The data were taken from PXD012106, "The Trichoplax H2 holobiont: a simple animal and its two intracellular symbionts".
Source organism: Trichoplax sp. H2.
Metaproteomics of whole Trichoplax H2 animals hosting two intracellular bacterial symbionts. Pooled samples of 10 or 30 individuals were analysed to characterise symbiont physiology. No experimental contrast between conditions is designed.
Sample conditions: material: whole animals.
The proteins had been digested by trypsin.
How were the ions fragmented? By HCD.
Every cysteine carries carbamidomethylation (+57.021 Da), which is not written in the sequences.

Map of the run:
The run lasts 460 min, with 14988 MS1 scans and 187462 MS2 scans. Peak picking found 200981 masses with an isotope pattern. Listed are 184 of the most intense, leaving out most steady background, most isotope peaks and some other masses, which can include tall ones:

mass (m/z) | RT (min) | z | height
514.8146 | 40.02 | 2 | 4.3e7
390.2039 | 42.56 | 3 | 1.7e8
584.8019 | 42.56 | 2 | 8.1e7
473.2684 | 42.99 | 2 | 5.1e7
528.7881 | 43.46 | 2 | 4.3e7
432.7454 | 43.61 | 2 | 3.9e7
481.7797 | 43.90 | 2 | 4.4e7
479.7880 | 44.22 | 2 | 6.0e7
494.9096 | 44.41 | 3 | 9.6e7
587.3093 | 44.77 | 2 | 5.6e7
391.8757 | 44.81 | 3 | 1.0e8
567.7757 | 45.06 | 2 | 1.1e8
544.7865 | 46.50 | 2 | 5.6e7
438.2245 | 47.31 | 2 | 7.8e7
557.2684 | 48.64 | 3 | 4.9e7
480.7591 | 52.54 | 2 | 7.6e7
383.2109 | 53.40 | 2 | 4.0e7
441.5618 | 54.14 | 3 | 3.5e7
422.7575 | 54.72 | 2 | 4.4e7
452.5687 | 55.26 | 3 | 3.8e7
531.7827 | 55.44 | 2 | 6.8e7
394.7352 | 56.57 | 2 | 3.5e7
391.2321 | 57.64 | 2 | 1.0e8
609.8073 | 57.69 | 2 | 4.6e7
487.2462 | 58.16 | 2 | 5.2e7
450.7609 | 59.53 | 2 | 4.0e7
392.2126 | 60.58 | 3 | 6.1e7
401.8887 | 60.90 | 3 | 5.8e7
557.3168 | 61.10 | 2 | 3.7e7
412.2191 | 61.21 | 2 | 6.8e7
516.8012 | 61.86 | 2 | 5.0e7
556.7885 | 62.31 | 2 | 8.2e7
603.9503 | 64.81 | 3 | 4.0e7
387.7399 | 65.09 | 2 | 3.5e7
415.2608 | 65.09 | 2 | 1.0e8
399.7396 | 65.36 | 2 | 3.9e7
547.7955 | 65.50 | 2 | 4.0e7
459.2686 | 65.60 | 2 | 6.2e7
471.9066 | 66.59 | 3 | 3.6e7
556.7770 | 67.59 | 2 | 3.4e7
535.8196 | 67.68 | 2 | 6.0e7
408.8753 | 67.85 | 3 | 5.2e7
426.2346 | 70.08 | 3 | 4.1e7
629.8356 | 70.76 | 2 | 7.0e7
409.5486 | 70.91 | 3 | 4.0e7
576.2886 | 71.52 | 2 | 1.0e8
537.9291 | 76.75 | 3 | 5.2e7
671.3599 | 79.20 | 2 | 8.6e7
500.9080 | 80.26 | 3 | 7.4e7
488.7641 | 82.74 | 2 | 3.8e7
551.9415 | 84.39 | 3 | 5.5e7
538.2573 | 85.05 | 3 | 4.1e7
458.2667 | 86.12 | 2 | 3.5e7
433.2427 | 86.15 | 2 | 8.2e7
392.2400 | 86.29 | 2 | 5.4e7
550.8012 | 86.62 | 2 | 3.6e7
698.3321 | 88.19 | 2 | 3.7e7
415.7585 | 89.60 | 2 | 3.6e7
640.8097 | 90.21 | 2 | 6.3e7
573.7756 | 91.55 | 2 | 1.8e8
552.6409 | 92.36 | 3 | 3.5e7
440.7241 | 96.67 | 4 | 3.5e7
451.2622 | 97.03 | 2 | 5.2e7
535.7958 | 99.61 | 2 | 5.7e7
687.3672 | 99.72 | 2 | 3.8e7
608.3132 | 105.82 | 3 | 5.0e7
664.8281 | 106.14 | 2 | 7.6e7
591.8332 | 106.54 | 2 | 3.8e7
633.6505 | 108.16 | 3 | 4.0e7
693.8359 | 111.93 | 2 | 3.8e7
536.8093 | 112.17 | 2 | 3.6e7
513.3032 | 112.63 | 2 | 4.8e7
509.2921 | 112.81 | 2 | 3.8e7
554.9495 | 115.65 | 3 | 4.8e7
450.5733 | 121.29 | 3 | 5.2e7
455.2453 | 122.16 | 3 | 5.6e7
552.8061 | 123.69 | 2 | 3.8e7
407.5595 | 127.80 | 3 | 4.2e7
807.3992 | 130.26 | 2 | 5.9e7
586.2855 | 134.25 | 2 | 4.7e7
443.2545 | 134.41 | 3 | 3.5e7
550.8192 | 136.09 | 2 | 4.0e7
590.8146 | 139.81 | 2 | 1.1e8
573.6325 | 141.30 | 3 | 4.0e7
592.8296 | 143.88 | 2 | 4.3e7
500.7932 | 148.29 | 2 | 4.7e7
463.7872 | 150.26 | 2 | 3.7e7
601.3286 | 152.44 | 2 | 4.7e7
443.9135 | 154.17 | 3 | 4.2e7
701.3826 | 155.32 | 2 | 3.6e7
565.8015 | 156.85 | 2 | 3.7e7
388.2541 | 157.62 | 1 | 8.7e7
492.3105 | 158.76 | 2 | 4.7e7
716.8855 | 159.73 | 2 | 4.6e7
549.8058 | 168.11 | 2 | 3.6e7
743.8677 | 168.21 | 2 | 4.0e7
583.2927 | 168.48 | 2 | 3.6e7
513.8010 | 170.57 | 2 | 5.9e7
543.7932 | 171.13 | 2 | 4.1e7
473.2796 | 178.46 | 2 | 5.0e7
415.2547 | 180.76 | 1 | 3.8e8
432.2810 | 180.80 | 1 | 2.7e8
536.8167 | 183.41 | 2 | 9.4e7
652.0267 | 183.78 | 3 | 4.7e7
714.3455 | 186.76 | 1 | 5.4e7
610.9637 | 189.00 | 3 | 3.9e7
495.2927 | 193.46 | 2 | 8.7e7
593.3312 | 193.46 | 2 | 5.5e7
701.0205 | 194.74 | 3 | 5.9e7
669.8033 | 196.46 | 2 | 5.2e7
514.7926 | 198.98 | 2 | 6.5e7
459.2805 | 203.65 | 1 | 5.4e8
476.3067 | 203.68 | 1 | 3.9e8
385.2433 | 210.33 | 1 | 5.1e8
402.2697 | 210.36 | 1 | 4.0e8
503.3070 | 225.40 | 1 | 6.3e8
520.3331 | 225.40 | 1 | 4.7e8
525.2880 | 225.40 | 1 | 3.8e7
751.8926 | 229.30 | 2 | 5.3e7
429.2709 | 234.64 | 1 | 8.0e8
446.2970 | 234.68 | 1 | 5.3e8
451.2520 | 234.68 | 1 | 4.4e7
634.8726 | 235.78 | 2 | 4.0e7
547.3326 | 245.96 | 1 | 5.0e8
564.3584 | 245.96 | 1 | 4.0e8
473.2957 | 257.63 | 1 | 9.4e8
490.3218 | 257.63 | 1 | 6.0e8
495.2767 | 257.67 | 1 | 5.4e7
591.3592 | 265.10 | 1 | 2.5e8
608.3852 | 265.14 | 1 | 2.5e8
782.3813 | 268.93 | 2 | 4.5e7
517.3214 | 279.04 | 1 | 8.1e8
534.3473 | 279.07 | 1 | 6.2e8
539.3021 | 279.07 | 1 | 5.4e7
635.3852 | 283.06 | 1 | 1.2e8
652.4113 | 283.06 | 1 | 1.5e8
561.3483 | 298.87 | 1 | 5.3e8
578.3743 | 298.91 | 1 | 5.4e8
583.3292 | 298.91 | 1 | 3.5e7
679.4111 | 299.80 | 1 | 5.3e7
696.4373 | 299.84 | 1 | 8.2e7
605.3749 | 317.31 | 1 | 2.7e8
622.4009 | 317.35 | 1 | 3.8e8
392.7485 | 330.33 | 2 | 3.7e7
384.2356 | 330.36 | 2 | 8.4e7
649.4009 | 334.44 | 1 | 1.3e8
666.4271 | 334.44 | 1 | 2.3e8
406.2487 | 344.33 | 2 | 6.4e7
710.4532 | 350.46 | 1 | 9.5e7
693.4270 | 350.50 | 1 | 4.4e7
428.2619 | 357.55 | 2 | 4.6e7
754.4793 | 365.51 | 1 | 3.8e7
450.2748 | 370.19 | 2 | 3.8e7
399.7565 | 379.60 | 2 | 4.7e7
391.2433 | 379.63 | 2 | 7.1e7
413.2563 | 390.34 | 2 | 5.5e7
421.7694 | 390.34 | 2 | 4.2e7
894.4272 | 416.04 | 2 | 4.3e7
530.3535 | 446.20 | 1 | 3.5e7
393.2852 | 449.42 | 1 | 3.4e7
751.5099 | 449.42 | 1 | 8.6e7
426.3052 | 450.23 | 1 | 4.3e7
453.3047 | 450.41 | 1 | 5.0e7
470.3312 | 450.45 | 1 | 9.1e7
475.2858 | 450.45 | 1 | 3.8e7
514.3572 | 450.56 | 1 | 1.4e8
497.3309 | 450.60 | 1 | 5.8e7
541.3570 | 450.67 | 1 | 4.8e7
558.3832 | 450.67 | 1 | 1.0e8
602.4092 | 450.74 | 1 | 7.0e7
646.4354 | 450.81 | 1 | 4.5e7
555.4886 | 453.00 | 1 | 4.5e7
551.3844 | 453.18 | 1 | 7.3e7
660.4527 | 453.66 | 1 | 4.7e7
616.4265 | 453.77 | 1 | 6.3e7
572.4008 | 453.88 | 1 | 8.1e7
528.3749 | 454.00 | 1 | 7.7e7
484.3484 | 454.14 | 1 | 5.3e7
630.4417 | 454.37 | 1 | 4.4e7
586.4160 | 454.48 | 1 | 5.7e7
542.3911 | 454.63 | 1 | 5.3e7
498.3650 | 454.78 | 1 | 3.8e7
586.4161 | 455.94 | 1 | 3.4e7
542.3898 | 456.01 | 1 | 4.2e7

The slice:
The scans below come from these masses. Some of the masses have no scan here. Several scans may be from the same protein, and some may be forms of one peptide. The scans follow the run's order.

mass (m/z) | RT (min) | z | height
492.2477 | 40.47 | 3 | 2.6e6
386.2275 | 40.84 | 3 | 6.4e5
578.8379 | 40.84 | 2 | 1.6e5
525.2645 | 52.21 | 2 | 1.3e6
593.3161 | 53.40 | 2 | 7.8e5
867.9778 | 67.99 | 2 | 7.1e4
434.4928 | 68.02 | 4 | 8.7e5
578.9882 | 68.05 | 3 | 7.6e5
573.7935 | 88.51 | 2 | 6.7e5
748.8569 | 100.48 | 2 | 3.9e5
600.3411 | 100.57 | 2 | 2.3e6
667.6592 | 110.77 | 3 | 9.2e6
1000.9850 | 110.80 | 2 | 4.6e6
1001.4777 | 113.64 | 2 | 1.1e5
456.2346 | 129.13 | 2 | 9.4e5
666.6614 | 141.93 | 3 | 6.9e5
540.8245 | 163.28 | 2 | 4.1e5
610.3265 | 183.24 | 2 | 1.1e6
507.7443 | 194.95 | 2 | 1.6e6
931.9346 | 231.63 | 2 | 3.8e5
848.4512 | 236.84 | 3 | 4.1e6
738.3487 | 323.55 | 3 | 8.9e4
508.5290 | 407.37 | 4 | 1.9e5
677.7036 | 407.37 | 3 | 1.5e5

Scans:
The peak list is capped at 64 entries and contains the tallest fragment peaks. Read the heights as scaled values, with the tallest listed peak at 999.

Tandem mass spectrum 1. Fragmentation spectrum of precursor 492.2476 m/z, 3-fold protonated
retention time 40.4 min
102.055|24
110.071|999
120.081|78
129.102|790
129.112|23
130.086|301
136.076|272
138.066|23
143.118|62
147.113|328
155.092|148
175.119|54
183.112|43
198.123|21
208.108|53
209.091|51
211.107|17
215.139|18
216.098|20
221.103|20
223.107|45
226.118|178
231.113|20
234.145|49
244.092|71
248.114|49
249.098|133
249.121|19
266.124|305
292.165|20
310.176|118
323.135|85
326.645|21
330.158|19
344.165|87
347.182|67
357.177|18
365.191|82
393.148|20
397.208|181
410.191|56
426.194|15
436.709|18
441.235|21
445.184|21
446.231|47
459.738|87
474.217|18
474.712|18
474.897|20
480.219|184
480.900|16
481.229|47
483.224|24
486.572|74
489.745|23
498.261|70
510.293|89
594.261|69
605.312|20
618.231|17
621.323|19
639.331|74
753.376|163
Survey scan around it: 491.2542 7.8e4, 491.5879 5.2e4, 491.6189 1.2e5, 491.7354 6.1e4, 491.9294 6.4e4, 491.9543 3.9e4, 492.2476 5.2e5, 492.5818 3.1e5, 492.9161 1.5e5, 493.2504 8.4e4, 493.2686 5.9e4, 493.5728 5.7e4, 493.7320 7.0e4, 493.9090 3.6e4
What each peak is: nothing assigned
Best candidate: unassigned

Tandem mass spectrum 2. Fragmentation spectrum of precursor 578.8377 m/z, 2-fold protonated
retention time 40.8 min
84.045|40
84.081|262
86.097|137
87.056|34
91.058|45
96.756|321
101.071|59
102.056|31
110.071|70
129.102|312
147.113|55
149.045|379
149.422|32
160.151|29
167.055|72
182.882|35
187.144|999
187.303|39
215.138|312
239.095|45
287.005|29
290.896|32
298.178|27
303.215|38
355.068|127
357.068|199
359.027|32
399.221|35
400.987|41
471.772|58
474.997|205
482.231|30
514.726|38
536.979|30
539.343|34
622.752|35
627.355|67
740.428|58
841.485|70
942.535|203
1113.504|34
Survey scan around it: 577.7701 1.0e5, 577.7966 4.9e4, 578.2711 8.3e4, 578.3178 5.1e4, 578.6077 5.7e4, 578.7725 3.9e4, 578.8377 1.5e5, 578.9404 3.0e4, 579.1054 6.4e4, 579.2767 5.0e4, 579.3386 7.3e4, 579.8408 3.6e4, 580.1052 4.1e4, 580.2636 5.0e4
What each peak is:
ion	m/z
y_1 +K	147.113
y_5	627.355
y_7 +TL	841.485
y_8 +T	942.535
y_8++	471.772
b_2 +TL	215.138
y_1-H2O	129.102
b_3-H2O	298.178
b_4-H2O	399.221
a_2	187.144
Imm-K-NH3	84.081
Imm-L/I	86.097
Imm-N	87.056
Imm-H	110.071
Best candidate: TLTTLTNHKK
Confidence in the match: 0.99
Other possibilities: none found

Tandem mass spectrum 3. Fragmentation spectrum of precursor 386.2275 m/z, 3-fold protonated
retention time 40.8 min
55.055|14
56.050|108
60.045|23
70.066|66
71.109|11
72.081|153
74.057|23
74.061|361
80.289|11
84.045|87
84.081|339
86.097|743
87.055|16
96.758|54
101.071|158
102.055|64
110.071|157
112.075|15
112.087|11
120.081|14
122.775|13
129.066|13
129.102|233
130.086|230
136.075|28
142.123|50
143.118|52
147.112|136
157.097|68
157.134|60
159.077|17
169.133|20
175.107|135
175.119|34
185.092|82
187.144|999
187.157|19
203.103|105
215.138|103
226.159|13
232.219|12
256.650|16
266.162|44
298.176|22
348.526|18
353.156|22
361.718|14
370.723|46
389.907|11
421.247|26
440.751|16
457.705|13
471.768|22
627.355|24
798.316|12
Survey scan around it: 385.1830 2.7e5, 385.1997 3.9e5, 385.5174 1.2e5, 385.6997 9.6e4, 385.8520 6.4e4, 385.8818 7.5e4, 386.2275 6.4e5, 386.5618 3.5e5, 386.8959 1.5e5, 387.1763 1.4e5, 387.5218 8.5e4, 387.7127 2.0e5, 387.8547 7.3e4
Same neutral mass as scan 2, in a different charge state and at about the same time. Recurring here: that scan's b_2, y_1, y_5 and y_8++.
What each peak is:
ion	m/z
y_1 +K	147.112
y_1++	74.061
y_5	627.355
y_6++ +L	370.723
y_7++ +T	421.247
y_8++ +T	471.768
b_2 +TL	215.138
y_1-H2O	129.102
y_1-NH3	130.086
y_6-H2O++	361.718
b_3-H2O	298.176
a_2	187.144
internal TT-CO	175.107
internal TT-H2O	185.092
internal TT	203.103
internal HK	266.162
internal TNH	353.156
Imm-K-NH3	84.081
Imm-L/I	86.097
Imm-N	87.055
Imm-H	110.071
Best candidate: TLTTLTNHKK
Confidence in the match: 0.98
Other possibilities: none found

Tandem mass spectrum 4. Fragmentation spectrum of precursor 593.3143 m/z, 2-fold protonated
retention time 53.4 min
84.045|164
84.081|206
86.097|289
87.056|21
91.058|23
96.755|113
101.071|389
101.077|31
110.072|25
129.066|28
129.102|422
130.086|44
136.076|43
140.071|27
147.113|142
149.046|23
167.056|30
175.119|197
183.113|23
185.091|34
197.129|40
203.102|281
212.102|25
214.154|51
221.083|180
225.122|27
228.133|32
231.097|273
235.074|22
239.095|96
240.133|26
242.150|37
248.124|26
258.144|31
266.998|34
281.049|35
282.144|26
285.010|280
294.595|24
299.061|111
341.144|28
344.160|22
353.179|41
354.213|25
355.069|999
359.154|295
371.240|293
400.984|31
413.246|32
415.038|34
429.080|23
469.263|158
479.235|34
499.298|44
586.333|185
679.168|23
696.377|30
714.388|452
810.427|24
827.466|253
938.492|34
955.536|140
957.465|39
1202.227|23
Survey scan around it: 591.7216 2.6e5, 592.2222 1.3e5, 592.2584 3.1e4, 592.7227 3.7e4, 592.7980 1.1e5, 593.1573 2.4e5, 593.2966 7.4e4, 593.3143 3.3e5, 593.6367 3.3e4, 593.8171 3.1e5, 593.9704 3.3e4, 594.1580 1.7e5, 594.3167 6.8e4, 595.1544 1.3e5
What each peak is:
ion	m/z
y_1 +R	175.119
y_3 +PV	371.240
y_4 +Q	499.298
y_5 +S	586.333
y_6 +Q	714.388
y_7 +I	827.466
y_8 +Q	955.536
b_2 +TE	231.097
b_3 +Q	359.154
y_3-NH3	354.213
y_6-H2O	696.377
y_8-NH3	938.492
y_8-H2O++	469.263
b_3-H2O	341.144
a_2	203.102
internal PV	197.129
internal QI-CO	214.154
internal QI	242.150
Imm-E-H2O	84.045
Imm-L/I	86.097
Imm-Q	101.071
Best candidate: TEQIQSQPVR
Confidence in the match: 0.99
Other possibilities: none found

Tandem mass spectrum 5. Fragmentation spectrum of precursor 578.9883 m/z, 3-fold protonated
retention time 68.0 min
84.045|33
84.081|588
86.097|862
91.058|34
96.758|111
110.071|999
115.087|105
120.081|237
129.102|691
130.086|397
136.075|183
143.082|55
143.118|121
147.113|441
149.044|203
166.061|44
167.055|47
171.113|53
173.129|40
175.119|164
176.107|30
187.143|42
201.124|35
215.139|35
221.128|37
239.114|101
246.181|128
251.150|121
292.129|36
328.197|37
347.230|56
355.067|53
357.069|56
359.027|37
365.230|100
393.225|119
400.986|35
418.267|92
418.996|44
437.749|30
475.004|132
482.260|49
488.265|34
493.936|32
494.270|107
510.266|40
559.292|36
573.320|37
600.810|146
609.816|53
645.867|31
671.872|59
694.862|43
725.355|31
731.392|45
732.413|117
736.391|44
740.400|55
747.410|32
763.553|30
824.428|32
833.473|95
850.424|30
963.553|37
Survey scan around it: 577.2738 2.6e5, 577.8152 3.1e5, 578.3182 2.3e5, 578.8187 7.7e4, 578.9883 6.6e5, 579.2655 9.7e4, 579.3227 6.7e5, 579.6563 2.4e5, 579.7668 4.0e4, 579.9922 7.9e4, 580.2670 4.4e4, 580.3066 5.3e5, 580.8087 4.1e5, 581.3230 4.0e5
What each peak is:
ion	m/z
y_1 +K	147.113
y_2 +V	246.181
y_3 +T	347.230
y_4 +A	418.267
y_8	833.473
y_13++	671.872
y_14++ +H	740.400
y_14+++	493.936
b_2 +AA	143.082
b_4 +IH	393.225
b_5 +T	494.270
b_11++	559.292
b_12++ +T	609.816
b_14++ +VA	694.862
y_1-H2O	129.102
y_1-NH3	130.086
y_4-NH3++	201.124
y_14-H2O++	731.392
b_8-H2O	747.410
b_12-H2O++	600.810
b_15-H2O++	736.391
a_2	115.087
a_4	365.230
internal VA-CO	143.118
internal VA	171.113
internal TL-CO	187.143
internal TL	215.139
internal HT	239.114
internal IH	251.150
Imm-K-NH3	84.081
Imm-L/I	86.097
Imm-H	110.071
Best candidate: AAIHTLTGHTNTVATVK
Confidence in the match: 0.99
Other possibilities: none found

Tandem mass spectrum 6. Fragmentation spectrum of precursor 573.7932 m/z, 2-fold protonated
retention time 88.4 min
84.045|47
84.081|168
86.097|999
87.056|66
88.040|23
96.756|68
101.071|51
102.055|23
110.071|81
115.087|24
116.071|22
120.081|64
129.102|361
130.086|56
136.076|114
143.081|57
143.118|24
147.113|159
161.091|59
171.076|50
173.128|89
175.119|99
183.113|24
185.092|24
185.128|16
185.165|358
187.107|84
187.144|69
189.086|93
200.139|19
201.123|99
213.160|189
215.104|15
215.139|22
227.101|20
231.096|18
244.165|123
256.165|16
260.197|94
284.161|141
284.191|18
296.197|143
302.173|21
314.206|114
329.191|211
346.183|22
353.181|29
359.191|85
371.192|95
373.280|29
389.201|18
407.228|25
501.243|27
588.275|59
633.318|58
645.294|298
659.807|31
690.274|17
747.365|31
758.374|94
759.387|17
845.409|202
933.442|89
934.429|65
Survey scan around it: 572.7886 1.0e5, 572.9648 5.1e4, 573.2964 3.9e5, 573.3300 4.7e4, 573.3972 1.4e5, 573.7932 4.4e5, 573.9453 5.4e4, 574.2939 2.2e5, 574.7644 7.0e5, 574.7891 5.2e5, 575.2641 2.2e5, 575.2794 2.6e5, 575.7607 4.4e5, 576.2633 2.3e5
What each peak is:
ion	m/z
y_1 +R	175.119
y_3 +GP	329.191
y_5 +GD	501.243
y_6 +S	588.275
y_7 +G	645.294
y_8 +L	758.374
y_9 +S	845.409
b_2 +ST	189.086
b_3 +I	302.173
b_4 +S	389.201
b_2-H2O	171.076
b_3-H2O	284.161
b_4-H2O	371.192
a_2	161.091
internal IS-CO	173.128
internal IS-H2O	183.113
internal TI-CO	187.144
internal IS	201.123
internal TI	215.139
internal ISL-H2O	296.197
internal ISL	314.206
Imm-L/I	86.097
Imm-D	88.040
Best candidate: STISLGSGDGPR
Confidence in the match: 0.99
Other possibilities: none found

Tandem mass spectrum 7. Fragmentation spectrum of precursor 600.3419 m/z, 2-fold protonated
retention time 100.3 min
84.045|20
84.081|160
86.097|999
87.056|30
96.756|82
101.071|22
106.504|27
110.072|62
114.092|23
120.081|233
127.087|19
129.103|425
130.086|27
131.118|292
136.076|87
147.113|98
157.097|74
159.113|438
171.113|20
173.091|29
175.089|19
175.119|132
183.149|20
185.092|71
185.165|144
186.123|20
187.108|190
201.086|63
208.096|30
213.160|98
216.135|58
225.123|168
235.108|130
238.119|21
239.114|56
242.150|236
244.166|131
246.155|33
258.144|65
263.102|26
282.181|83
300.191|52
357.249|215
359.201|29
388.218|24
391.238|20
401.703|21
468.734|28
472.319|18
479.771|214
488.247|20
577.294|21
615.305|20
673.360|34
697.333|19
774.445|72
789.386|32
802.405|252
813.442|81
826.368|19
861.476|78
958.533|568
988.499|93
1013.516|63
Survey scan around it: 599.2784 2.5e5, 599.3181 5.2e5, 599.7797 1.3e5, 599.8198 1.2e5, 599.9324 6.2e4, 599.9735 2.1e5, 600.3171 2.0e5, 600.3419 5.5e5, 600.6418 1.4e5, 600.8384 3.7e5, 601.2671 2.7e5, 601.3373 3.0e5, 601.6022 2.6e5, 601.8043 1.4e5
What each peak is:
ion	m/z
y_1 +R	175.119
y_2 +A	246.155
y_4 +LI	472.319
y_7 +SSQ	774.445
y_8 +S	861.476
y_9 +P	958.533
y_9++	479.771
b_2 +IQ	242.150
b_2-NH3	225.123
Imm-Q-NH3	84.045
Imm-L/I	86.097
Imm-Q	101.071
Best candidate: IQPSSSQLIAR
Confidence in the match: 0.99
Other possibilities: none found

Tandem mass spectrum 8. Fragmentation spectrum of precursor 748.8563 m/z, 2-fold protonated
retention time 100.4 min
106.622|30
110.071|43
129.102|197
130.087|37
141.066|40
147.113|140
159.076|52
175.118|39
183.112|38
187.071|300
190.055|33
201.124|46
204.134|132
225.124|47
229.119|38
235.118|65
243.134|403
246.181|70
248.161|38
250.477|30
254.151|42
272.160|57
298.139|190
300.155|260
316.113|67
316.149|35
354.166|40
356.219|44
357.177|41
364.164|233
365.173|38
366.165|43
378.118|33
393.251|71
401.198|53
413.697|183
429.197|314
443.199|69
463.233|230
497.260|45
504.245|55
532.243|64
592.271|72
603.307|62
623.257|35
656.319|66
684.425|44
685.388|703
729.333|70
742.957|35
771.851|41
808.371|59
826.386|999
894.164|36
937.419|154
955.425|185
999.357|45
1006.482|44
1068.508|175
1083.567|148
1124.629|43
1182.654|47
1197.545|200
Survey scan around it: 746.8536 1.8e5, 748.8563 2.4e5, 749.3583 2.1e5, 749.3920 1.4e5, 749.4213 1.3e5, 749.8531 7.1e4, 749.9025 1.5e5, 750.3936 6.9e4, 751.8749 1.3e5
What each peak is: nothing assigned
Best candidate: unassigned

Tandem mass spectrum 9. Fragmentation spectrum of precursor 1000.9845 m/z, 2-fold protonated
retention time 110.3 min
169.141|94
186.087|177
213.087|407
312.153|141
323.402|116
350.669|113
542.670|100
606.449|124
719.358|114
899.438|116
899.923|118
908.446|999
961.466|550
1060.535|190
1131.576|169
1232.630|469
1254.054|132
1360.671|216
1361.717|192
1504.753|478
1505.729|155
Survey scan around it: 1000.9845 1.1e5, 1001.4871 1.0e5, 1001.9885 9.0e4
What each peak is:
ion	m/z
y_6	719.358
y_8 +NQ	961.466
y_9 +V	1060.535
y_10 +A	1131.576
y_11 +T	1232.630
y_13 +GA	1360.671
y_15 +GS	1504.753
y_18++ +PDV	908.446
b_2 +AN	186.087
y_18-H2O++	899.438
y_18-NH3++	899.923
internal PD	213.087
internal PDV	312.153
Best candidate: ANPDVGSGATAVNQSQESIR
Confidence in the match: 0.90
Other possibilities: none found

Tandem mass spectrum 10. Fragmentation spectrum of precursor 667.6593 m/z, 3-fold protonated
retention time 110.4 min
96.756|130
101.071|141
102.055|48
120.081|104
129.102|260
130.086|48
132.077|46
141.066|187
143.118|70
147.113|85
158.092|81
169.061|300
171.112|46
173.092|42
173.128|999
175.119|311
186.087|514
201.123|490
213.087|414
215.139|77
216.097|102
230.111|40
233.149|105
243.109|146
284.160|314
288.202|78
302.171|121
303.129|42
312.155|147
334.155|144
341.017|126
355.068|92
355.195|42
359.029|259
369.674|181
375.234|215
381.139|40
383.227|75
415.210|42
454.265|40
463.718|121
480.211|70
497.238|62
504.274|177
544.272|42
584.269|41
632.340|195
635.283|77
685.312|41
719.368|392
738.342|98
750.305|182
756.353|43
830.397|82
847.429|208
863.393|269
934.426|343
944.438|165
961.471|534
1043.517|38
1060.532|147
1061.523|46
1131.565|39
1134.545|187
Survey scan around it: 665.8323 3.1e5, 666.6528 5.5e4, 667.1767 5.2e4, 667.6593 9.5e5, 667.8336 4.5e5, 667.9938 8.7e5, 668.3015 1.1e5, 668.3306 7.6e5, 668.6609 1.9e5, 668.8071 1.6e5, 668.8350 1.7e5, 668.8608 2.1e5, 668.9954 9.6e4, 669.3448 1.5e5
Same neutral mass as scan 9, in a different charge state and at about the same time. Shared peaks include scan 9's b_2, y_6, y_8, y_9 and y_10.
What each peak is:
ion	m/z
y_1 +R	175.119
y_2 +I	288.202
y_3 +S	375.234
y_4 +E	504.274
y_5 +Q	632.340
y_6 +S	719.368
y_7 +Q	847.429
y_8 +N	961.471
y_9 +V	1060.532
y_10 +A	1131.565
b_2 +AN	186.087
b_5 +PDV	497.238
y_7-NH3	830.397
y_7-H2O++	415.210
y_8-NH3	944.438
y_9-NH3	1043.517
b_2-NH3	169.061
b_4-NH3	381.139
b_5-NH3	480.211
a_2	158.092
internal SGA	216.097
internal GAT	230.111
internal PDV	312.155
Imm-Q	101.071
Imm-E	102.055
Best candidate: ANPDVGSGATAVNQSQESIR
Confidence in the match: 0.99
Other possibilities: none found

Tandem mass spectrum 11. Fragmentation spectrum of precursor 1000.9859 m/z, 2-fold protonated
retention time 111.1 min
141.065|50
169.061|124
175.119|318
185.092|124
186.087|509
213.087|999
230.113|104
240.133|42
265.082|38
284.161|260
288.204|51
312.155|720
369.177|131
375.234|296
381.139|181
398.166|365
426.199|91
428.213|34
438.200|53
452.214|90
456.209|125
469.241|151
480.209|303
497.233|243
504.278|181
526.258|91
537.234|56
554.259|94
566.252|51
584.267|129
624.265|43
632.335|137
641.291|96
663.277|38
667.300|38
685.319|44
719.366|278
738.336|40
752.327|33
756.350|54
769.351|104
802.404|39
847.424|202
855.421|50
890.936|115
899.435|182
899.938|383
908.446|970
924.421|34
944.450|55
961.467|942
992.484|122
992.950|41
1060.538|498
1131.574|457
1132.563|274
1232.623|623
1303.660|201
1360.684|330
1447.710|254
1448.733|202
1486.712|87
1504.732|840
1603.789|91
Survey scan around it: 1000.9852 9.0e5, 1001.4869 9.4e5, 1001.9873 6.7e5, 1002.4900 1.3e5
The same neutral mass as scan 10, in a different charge state. Shared peaks include scan 10's y_3, y_4, y_5, y_6, y_7, y_8, y_9 and y_10.
What each peak is:
ion	m/z
y_1 +R	175.119
y_2 +I	288.204
y_3 +S	375.234
y_4 +E	504.278
y_5 +Q	632.335
y_6 +S	719.366
y_7 +Q	847.424
y_8 +N	961.467
y_9 +V	1060.538
y_10 +A	1131.574
y_11 +T	1232.623
y_12 +A	1303.660
y_13 +G	1360.684
y_14 +S	1447.710
y_15 +G	1504.732
y_16 +V	1603.789
y_16++	802.404
y_18++ +PD	908.446
b_2 +AN	186.087
b_4 +PD	398.166
b_5 +V	497.233
b_6 +G	554.259
b_7 +S	641.291
b_9 +GA	769.351
y_8-NH3	944.450
y_15-H2O	1486.712
y_18-H2O++	899.435
y_18-NH3++	899.938
b_2-NH3	169.061
b_4-NH3	381.139
b_5-NH3	480.209
b_6-NH3	537.234
b_7-NH3	624.265
b_9-NH3	752.327
a_5	469.241
a_6	526.258
internal PD-CO	185.092
internal PD	213.087
internal GAT	230.113
internal PDV	312.155
internal PDVG	369.177
internal NPDV	426.199
internal PDVGS	456.209
Best candidate: ANPDVGSGATAVNQSQESIR
Confidence in the match: 0.98
Other possibilities: none found

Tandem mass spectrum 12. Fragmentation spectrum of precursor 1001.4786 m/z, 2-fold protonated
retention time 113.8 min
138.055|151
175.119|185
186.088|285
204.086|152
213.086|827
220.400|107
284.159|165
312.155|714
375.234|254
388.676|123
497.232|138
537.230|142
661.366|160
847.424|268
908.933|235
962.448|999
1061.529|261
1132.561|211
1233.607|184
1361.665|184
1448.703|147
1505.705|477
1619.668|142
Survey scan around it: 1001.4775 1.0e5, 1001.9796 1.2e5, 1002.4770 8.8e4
Compared with scan 11, the neutral mass is about 0.99 Da heavier. The peaks in common include scan 11's b_2, b_5, y_1, y_3 and y_7. Moved by the same mass: that scan's y_8 to 962.448, y_9 to 1061.529, y_10 to 1132.561, y_11 to 1233.607, y_13 to 1361.665.
What each peak is:
ion	m/z
y_1 +R	175.119
y_3 +SI	375.234
y_7	847.424
y_8 +N(+0.98)	962.448
y_9 +V	1061.529
y_10 +A	1132.561
y_11 +T	1233.607
y_13 +GA	1361.665
y_14 +S	1448.703
y_15 +G	1505.705
y_18++ +PDV	908.933
b_2 +AN	186.088
b_5 +PDV	497.232
b_6-NH3	537.230
internal PD	213.086
internal PDV	312.155
Best candidate: ANPDVGSGATAVN(+0.98)QSQESIR
Confidence in the match: 0.98
Other possibilities: none found

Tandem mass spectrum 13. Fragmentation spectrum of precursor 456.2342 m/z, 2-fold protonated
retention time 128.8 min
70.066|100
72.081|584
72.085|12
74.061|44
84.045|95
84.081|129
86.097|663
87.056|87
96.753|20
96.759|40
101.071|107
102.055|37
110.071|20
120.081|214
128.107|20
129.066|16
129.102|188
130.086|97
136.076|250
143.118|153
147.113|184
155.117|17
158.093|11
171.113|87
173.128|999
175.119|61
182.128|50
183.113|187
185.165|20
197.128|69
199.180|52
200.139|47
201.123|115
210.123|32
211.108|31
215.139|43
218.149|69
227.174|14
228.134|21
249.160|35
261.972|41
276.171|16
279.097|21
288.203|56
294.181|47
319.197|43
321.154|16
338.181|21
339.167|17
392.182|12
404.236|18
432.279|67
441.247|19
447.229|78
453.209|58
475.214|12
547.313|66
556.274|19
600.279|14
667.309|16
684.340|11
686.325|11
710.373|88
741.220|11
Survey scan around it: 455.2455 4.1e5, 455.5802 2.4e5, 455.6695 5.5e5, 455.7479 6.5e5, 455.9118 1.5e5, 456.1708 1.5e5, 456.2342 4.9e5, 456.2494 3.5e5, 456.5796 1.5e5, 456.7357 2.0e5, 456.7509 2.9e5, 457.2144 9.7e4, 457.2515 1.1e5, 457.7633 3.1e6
What each peak is:
ion	m/z
y_1 +K	147.113
y_2 +F	294.181
y_3 +F	441.247
y_4 +D	556.274
y_5 +Q	684.340
b_2 +QV	228.134
y_1-H2O	129.102
y_1-NH3	130.086
y_2-H2O	276.171
y_5-NH3	667.309
b_2-H2O	210.123
b_2-NH3	211.108
b_3-H2O	338.181
b_3-NH3	339.167
b_4-H2O	453.209
b_5-H2O	600.279
a_1	101.071
a_2	200.139
p-H2O++	447.229
Imm-V	72.081
Imm-Q-NH3	84.045
Imm-K-NH3	84.081
Imm-F	120.081
Best candidate: QVQDFFK
Confidence in the match: 0.99
Other possibilities: none found

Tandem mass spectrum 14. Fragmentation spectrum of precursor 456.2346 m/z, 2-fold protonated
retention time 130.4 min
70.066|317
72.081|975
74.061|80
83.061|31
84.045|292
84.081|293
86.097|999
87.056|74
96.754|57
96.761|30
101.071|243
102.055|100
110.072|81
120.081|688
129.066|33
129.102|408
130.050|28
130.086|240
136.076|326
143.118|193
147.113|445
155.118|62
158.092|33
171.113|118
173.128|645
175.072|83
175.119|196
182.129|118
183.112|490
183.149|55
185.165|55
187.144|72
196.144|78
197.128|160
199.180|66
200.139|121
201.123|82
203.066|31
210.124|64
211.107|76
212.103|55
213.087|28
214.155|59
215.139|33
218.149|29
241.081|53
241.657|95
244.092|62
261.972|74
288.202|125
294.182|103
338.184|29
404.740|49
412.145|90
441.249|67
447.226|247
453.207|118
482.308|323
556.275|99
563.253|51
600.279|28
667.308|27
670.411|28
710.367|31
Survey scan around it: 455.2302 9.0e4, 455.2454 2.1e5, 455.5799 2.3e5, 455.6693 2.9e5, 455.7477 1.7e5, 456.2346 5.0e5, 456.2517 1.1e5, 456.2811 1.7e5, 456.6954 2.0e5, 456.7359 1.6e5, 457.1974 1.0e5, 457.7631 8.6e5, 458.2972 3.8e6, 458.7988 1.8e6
Same precursor as scan 13, but 2 min later. Recurring here: scan 13's y_1, y_2, y_3 and y_4.
What each peak is:
ion	m/z
y_1 +K	147.113
y_2 +F	294.182
y_3 +F	441.249
y_4 +D	556.275
y_1-H2O	129.102
y_1-NH3	130.086
y_5-NH3	667.308
b_2-H2O	210.124
b_2-NH3	211.107
b_3-H2O	338.184
b_4-H2O	453.207
b_5-H2O	600.279
a_1	101.071
a_2	200.139
p-H2O++	447.226
Imm-V	72.081
Imm-Q-NH3	84.045
Imm-K-NH3	84.081
Imm-F	120.081
Best candidate: QVQDFFK
Confidence in the match: 0.95
Other possibilities: none found

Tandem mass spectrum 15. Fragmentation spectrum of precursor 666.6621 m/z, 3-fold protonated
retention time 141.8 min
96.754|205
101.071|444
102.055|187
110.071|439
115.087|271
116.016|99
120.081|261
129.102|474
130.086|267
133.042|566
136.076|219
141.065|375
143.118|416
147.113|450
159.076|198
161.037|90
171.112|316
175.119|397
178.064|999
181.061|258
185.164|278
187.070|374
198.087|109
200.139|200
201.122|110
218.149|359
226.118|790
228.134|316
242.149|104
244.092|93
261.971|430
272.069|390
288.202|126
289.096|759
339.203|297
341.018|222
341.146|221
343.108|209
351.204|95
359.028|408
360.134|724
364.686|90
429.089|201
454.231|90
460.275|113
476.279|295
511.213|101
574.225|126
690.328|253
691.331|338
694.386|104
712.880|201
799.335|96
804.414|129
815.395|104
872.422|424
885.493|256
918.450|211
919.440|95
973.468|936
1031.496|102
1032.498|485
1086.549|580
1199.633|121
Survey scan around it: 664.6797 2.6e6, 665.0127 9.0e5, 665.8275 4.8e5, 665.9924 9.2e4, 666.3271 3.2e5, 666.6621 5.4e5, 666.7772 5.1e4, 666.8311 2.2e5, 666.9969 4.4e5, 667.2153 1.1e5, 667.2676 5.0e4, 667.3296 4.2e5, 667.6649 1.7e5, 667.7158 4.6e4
What each peak is:
ion	m/z
y_1 +R	175.119
y_2 +I	288.202
y_4 +ST	476.279
y_6++ +HD	364.686
y_7 +S	815.395
y_8 +G	872.422
y_9 +T	973.468
y_10 +I	1086.549
y_11 +I	1199.633
y_13++ +PQ	712.880
b_2 +CQ	289.096
b_3 +A	360.134
b_5 +VD	574.225
b_7 +PQ	799.335
b_2-NH3	272.069
b_3-NH3	343.108
a_1	133.042
internal PQI	339.203
internal DPQ	341.146
internal DPQI	454.231
Imm-Q	101.071
Imm-H	110.071
Best candidate: CQAVDPQIITGSHDSTIR
Confidence in the match: 0.99
Other possibilities: none found

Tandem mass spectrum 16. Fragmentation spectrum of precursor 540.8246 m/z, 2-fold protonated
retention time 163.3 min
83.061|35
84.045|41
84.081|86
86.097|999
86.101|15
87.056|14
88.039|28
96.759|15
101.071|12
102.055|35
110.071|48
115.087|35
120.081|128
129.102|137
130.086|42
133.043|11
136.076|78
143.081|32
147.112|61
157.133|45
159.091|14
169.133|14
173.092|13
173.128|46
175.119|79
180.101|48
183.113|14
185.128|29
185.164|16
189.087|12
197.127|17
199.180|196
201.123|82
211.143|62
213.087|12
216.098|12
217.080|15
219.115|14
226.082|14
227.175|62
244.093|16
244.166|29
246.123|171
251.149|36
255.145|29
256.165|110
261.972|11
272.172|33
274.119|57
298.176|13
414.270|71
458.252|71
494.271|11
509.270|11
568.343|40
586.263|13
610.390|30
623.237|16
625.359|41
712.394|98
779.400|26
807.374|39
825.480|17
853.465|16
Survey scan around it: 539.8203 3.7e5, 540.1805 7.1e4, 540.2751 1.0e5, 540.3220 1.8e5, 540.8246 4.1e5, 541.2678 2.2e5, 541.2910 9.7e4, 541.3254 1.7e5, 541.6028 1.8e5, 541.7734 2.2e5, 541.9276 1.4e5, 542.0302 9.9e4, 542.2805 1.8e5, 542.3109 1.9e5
What each peak is:
ion	m/z
y_1 +K	147.112
y_6	568.343
y_7 +G	625.359
y_8 +S	712.394
y_9 +L	825.480
b_2 +AA	143.081
b_3 +L	256.165
y_1-H2O	129.102
y_1-NH3	130.086
a_2	115.087
internal AL-CO	157.133
internal LS-CO	173.128
internal LS-H2O	183.113
internal AL	185.128
internal LL-CO	199.180
internal LS	201.123
internal LL	227.175
Imm-K-NH3	84.081
Imm-L/I	86.097
Best candidate: AALLSGPPGIGK
Confidence in the match: 0.98
Other possibilities: none found

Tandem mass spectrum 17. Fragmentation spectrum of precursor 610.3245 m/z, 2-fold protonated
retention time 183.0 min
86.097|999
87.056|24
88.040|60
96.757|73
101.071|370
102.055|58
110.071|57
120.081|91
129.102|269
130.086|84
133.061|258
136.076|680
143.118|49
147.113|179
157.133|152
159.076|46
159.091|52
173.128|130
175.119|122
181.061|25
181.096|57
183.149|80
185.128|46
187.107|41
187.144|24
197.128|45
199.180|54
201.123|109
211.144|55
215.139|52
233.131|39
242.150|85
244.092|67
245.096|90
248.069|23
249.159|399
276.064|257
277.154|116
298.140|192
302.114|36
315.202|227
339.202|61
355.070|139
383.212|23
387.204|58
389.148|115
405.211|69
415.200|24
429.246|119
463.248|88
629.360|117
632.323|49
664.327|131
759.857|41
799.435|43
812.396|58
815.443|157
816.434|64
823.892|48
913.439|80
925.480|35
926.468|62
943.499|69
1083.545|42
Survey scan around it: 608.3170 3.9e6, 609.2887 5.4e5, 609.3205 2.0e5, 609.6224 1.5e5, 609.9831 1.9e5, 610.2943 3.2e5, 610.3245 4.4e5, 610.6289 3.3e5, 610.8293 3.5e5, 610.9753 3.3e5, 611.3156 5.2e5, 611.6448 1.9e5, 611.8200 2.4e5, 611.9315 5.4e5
What each peak is:
ion	m/z
y_1 +K	147.113
y_3 +PA	315.202
y_4 +N	429.246
y_6 +SI	629.360
y_7 +W	815.443
y_8 +Q	943.499
b_2 +YL	277.154
b_3 +Q	405.211
y_1-H2O	129.102
y_1-NH3	130.086
y_2-NH3	201.123
y_8-H2O	925.480
y_8-NH3	926.468
y_8-H2O++	463.248
b_3-H2O	387.204
a_2	249.159
internal LQ	242.150
Imm-L/I	86.097
Imm-N	87.056
Imm-Q	101.071
Imm-Y	136.076
Imm-W	159.091
Best candidate: YLQWSINPAK
Confidence in the match: 0.99
Other possibilities: none found
Apparently also in the isolation window: DCLIPM(+15.99)GITSENVAHR [z=3] - y_1 175.119, b_2 276.064, y_3 383.212, b_3 389.148, y_7 812.396, y_10 1083.545

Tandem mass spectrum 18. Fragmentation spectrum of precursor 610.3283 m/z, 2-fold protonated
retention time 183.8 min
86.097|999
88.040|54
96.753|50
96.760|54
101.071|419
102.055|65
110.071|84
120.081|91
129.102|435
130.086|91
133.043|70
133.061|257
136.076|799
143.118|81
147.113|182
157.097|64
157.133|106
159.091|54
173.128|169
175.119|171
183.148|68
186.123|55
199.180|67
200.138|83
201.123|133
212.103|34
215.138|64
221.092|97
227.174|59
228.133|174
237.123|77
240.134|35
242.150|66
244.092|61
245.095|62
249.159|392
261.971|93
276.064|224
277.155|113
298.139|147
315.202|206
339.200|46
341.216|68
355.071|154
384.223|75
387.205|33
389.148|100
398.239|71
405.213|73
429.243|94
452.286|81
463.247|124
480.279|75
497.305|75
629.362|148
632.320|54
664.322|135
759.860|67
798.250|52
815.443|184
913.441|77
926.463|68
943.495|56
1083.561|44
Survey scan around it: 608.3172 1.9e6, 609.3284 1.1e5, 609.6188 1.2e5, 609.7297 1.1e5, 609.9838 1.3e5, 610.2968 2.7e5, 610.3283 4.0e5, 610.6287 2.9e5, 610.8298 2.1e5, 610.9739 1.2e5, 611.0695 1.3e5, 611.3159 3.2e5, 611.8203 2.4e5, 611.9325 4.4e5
The same precursor as scan 17. Recurring here: that scan's b_2, b_3, y_1, y_3, y_4, y_6, y_7 and y_8.
What each peak is:
ion	m/z
y_1 +K	147.113
y_3 +PA	315.202
y_4 +N	429.243
y_6 +SI	629.362
y_7 +W	815.443
y_8 +Q	943.495
b_2 +YL	277.155
b_3 +Q	405.213
y_1-H2O	129.102
y_1-NH3	130.086
y_2-H2O	200.138
y_2-NH3	201.123
y_8-NH3	926.463
y_8-H2O++	463.247
b_3-H2O	387.205
a_2	249.159
internal NP	212.103
internal IN	228.133
internal LQ	242.150
Imm-L/I	86.097
Imm-Q	101.071
Imm-Y	136.076
Imm-W	159.091
Best candidate: YLQWSINPAK
Confidence in the match: 0.99
Other possibilities: none found

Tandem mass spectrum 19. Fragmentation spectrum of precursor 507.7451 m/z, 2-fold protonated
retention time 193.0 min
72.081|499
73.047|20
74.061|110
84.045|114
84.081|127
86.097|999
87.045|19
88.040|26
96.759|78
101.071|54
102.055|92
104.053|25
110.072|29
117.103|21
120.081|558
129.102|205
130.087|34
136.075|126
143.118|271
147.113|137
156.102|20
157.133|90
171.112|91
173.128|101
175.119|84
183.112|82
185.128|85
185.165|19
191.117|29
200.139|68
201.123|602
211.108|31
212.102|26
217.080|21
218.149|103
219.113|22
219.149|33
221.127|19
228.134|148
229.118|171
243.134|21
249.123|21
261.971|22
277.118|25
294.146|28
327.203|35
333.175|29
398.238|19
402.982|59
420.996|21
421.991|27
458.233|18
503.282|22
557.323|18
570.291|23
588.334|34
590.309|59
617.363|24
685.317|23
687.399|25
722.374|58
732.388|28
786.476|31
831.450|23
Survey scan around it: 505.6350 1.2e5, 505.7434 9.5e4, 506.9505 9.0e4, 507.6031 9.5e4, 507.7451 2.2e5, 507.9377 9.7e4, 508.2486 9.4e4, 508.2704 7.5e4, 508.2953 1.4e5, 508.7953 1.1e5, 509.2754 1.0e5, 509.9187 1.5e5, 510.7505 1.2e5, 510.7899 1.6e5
What each peak is: nothing assigned
Best candidate: no reliable match

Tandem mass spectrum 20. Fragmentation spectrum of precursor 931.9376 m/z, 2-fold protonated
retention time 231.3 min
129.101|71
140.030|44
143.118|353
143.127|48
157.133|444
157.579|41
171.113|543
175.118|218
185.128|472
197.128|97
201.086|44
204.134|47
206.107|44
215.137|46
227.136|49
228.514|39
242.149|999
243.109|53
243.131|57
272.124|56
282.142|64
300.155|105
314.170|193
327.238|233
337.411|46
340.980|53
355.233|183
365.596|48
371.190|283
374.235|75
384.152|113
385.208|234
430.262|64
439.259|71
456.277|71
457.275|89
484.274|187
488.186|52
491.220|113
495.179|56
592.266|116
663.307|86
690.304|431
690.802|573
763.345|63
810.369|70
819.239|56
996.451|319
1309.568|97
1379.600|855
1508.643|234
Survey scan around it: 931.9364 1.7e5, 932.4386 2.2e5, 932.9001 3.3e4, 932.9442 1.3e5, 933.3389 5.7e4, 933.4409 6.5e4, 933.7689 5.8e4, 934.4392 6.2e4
What each peak is:
ion	m/z
y_1 +R	175.118
y_5	491.220
y_6 +T	592.266
y_7 +A	663.307
y_8 +F	810.369
y_9 +W	996.451
y_13	1379.600
y_13++	690.304
y_14 +E	1508.643
b_2 +AV	171.113
b_3 +A	242.149
b_4 +I	355.233
b_5 +E	484.274
a_2	143.118
a_4	327.238
a_5	456.277
internal AI-CO	157.133
internal AI	185.128
internal IE-CO	215.137
internal IE	243.131
internal AIE	314.170
internal PGND	384.152
y_13++ isotope	690.802
Best candidate: AVAIEPGNDWFATGSGDR
Confidence in the match: 0.99
Other possibilities: none found

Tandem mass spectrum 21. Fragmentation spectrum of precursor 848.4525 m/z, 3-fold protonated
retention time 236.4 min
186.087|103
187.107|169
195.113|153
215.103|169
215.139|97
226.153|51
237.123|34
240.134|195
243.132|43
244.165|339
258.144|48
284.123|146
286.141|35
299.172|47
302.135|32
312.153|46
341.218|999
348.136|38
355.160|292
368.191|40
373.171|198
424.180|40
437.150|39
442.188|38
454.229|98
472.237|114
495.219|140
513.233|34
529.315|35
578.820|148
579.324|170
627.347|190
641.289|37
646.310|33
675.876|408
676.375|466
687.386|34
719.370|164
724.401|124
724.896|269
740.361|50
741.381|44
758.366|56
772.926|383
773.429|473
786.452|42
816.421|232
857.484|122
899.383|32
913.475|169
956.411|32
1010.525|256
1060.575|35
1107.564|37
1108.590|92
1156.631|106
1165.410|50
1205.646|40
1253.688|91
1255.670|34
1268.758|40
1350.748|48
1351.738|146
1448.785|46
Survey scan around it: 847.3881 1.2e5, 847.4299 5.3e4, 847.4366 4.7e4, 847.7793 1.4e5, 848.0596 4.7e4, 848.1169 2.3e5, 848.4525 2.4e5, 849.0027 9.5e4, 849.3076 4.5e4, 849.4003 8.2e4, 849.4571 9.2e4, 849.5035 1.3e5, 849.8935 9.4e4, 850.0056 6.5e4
What each peak is: nothing assigned
Best candidate: unknown

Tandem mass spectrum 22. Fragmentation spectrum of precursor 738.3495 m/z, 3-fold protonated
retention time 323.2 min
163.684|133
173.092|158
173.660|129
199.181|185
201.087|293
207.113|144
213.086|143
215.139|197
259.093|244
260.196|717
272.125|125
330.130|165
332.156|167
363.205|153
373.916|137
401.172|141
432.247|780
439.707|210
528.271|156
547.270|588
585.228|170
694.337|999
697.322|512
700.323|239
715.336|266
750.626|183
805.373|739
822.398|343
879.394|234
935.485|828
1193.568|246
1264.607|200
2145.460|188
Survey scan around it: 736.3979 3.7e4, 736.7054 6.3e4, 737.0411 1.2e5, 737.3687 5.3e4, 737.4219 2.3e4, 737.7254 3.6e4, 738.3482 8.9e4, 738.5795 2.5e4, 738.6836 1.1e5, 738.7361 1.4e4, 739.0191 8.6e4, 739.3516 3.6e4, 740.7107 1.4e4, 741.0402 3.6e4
What each peak is: nothing assigned
Best candidate: no reliable match

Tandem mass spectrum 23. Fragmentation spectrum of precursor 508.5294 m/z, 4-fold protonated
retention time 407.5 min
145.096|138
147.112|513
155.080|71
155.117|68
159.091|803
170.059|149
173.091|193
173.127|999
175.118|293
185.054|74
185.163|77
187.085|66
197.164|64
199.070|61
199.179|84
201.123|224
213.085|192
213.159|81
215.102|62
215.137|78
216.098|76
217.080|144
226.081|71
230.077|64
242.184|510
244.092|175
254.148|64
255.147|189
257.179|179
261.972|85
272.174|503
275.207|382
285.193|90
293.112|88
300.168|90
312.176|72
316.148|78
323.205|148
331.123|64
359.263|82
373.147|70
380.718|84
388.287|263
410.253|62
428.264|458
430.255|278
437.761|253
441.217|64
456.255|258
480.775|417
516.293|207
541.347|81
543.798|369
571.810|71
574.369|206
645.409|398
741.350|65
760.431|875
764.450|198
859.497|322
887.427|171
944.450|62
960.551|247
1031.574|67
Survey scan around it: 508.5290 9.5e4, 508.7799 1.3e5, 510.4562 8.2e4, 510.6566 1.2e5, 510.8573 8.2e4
What each peak is:
ion	m/z
y_1 +K	147.112
y_2 +K	275.207
y_3 +L	388.287
y_4 +W	574.369
y_5 +A	645.409
y_5++	323.205
y_6 +D	760.431
y_6++	380.718
y_6+++	254.148
y_7 +V	859.497
y_7++	430.255
y_8 +T	960.551
y_8++	480.775
y_9 +A	1031.574
y_9++	516.293
b_2 +IK	242.184
b_3 +W	428.264
b_4 +I	541.347
y_10-H2O++	571.810
b_3-H2O	410.253
internal AT-CO	145.096
internal AT-H2O	155.080
internal AT	173.091
internal TV-CO	173.127
internal TD-H2O	199.070
internal TV	201.123
internal VD	215.102
internal IT	215.137
internal NE-CO	216.098
internal TD	217.080
internal NE-H2O	226.081
internal DN	230.077
internal NE	244.092
internal WI-CO	272.174
internal WI	300.168
internal TVD	316.148
internal TDN	331.123
internal DAW	373.147
Imm-W	159.091
Best candidate: IKWITDNEATVDAWLKK
Confidence in the match: 0.99
Other possibilities: none found

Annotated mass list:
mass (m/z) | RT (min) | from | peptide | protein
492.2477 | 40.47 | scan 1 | unknown | -
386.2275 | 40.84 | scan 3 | TLTTLTNHKK | Pleiotropic regulator 1 (B3RXB7)
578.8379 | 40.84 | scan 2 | TLTTLTNHKK | Pleiotropic regulator 1 (B3RXB7)
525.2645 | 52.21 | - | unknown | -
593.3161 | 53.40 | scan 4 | TEQIQSQPVR | Small ribosomal subunit protein mS31 (B3RNQ7)
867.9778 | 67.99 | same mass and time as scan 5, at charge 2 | AAIHTLTGHTNTVATVK | Pleiotropic regulator 1 (B3RXB7)
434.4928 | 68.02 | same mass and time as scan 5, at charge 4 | AAIHTLTGHTNTVATVK | Pleiotropic regulator 1 (B3RXB7)
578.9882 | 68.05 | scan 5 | AAIHTLTGHTNTVATVK | Pleiotropic regulator 1 (B3RXB7)
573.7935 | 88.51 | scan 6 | STISLGSGDGPR | Small ribosomal subunit protein mS31 (B3RNQ7)
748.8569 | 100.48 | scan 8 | unknown | -
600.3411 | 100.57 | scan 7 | IQPSSSQLIAR | Pleiotropic regulator 1 (B3RXB7)
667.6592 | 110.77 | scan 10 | ANPDVGSGATAVNQSQESIR | Aminopeptidase (B3RU54)
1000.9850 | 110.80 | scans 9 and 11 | ANPDVGSGATAVNQSQESIR | Aminopeptidase (B3RU54)
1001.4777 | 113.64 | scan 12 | ANPDVGSGATAVN(+0.98)QSQESIR | Aminopeptidase (B3RU54)
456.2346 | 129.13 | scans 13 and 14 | QVQDFFK | Aminopeptidase (B3RU54)
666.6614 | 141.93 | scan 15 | CQAVDPQIITGSHDSTIR | Pleiotropic regulator 1 (B3RXB7)
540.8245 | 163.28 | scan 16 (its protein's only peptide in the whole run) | AALLSGPPGIGK | Replication factor C subunit 1 (B3S218) (rests on one peptide)
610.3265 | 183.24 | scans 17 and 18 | YLQWSINPAK | Aminopeptidase (B3RU54)
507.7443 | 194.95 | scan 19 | unknown | -
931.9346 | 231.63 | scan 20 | AVAIEPGNDWFATGSGDR | Pleiotropic regulator 1 (B3RXB7)
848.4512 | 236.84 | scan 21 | unknown | -
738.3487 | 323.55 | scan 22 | unknown | -
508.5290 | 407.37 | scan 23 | IKWITDNEATVDAWLKK | Aminopeptidase (B3RU54)
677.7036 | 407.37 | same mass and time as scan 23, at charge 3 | IKWITDNEATVDAWLKK | Aminopeptidase (B3RU54)

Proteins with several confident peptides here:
- Scans 2, 3, 5, 7, 15 and 20: 5 peptides of Pleiotropic regulator 1 (TRIADDRAFT_26014, B3RXB7, Trichoplax adhaerens). These scans cover residues 166-176, 205-222, 317-351 and 360-369 of its 510 residues.
- Scans 4 and 6: 2 peptides of Small ribosomal subunit protein mS31 (TRIADDRAFT_53252, B3RNQ7, Trichoplax adhaerens). These scans cover residues 159-168 and 236-247 of its 382 residues.
- Scans 9, 10, 11, 12, 13, 14, 17, 18 and 23: 4 peptides of Aminopeptidase (TRIADDRAFT_35766, B3RU54, Trichoplax adhaerens). These scans cover residues 795-804, 868-894 and 897-913 of its 916 residues.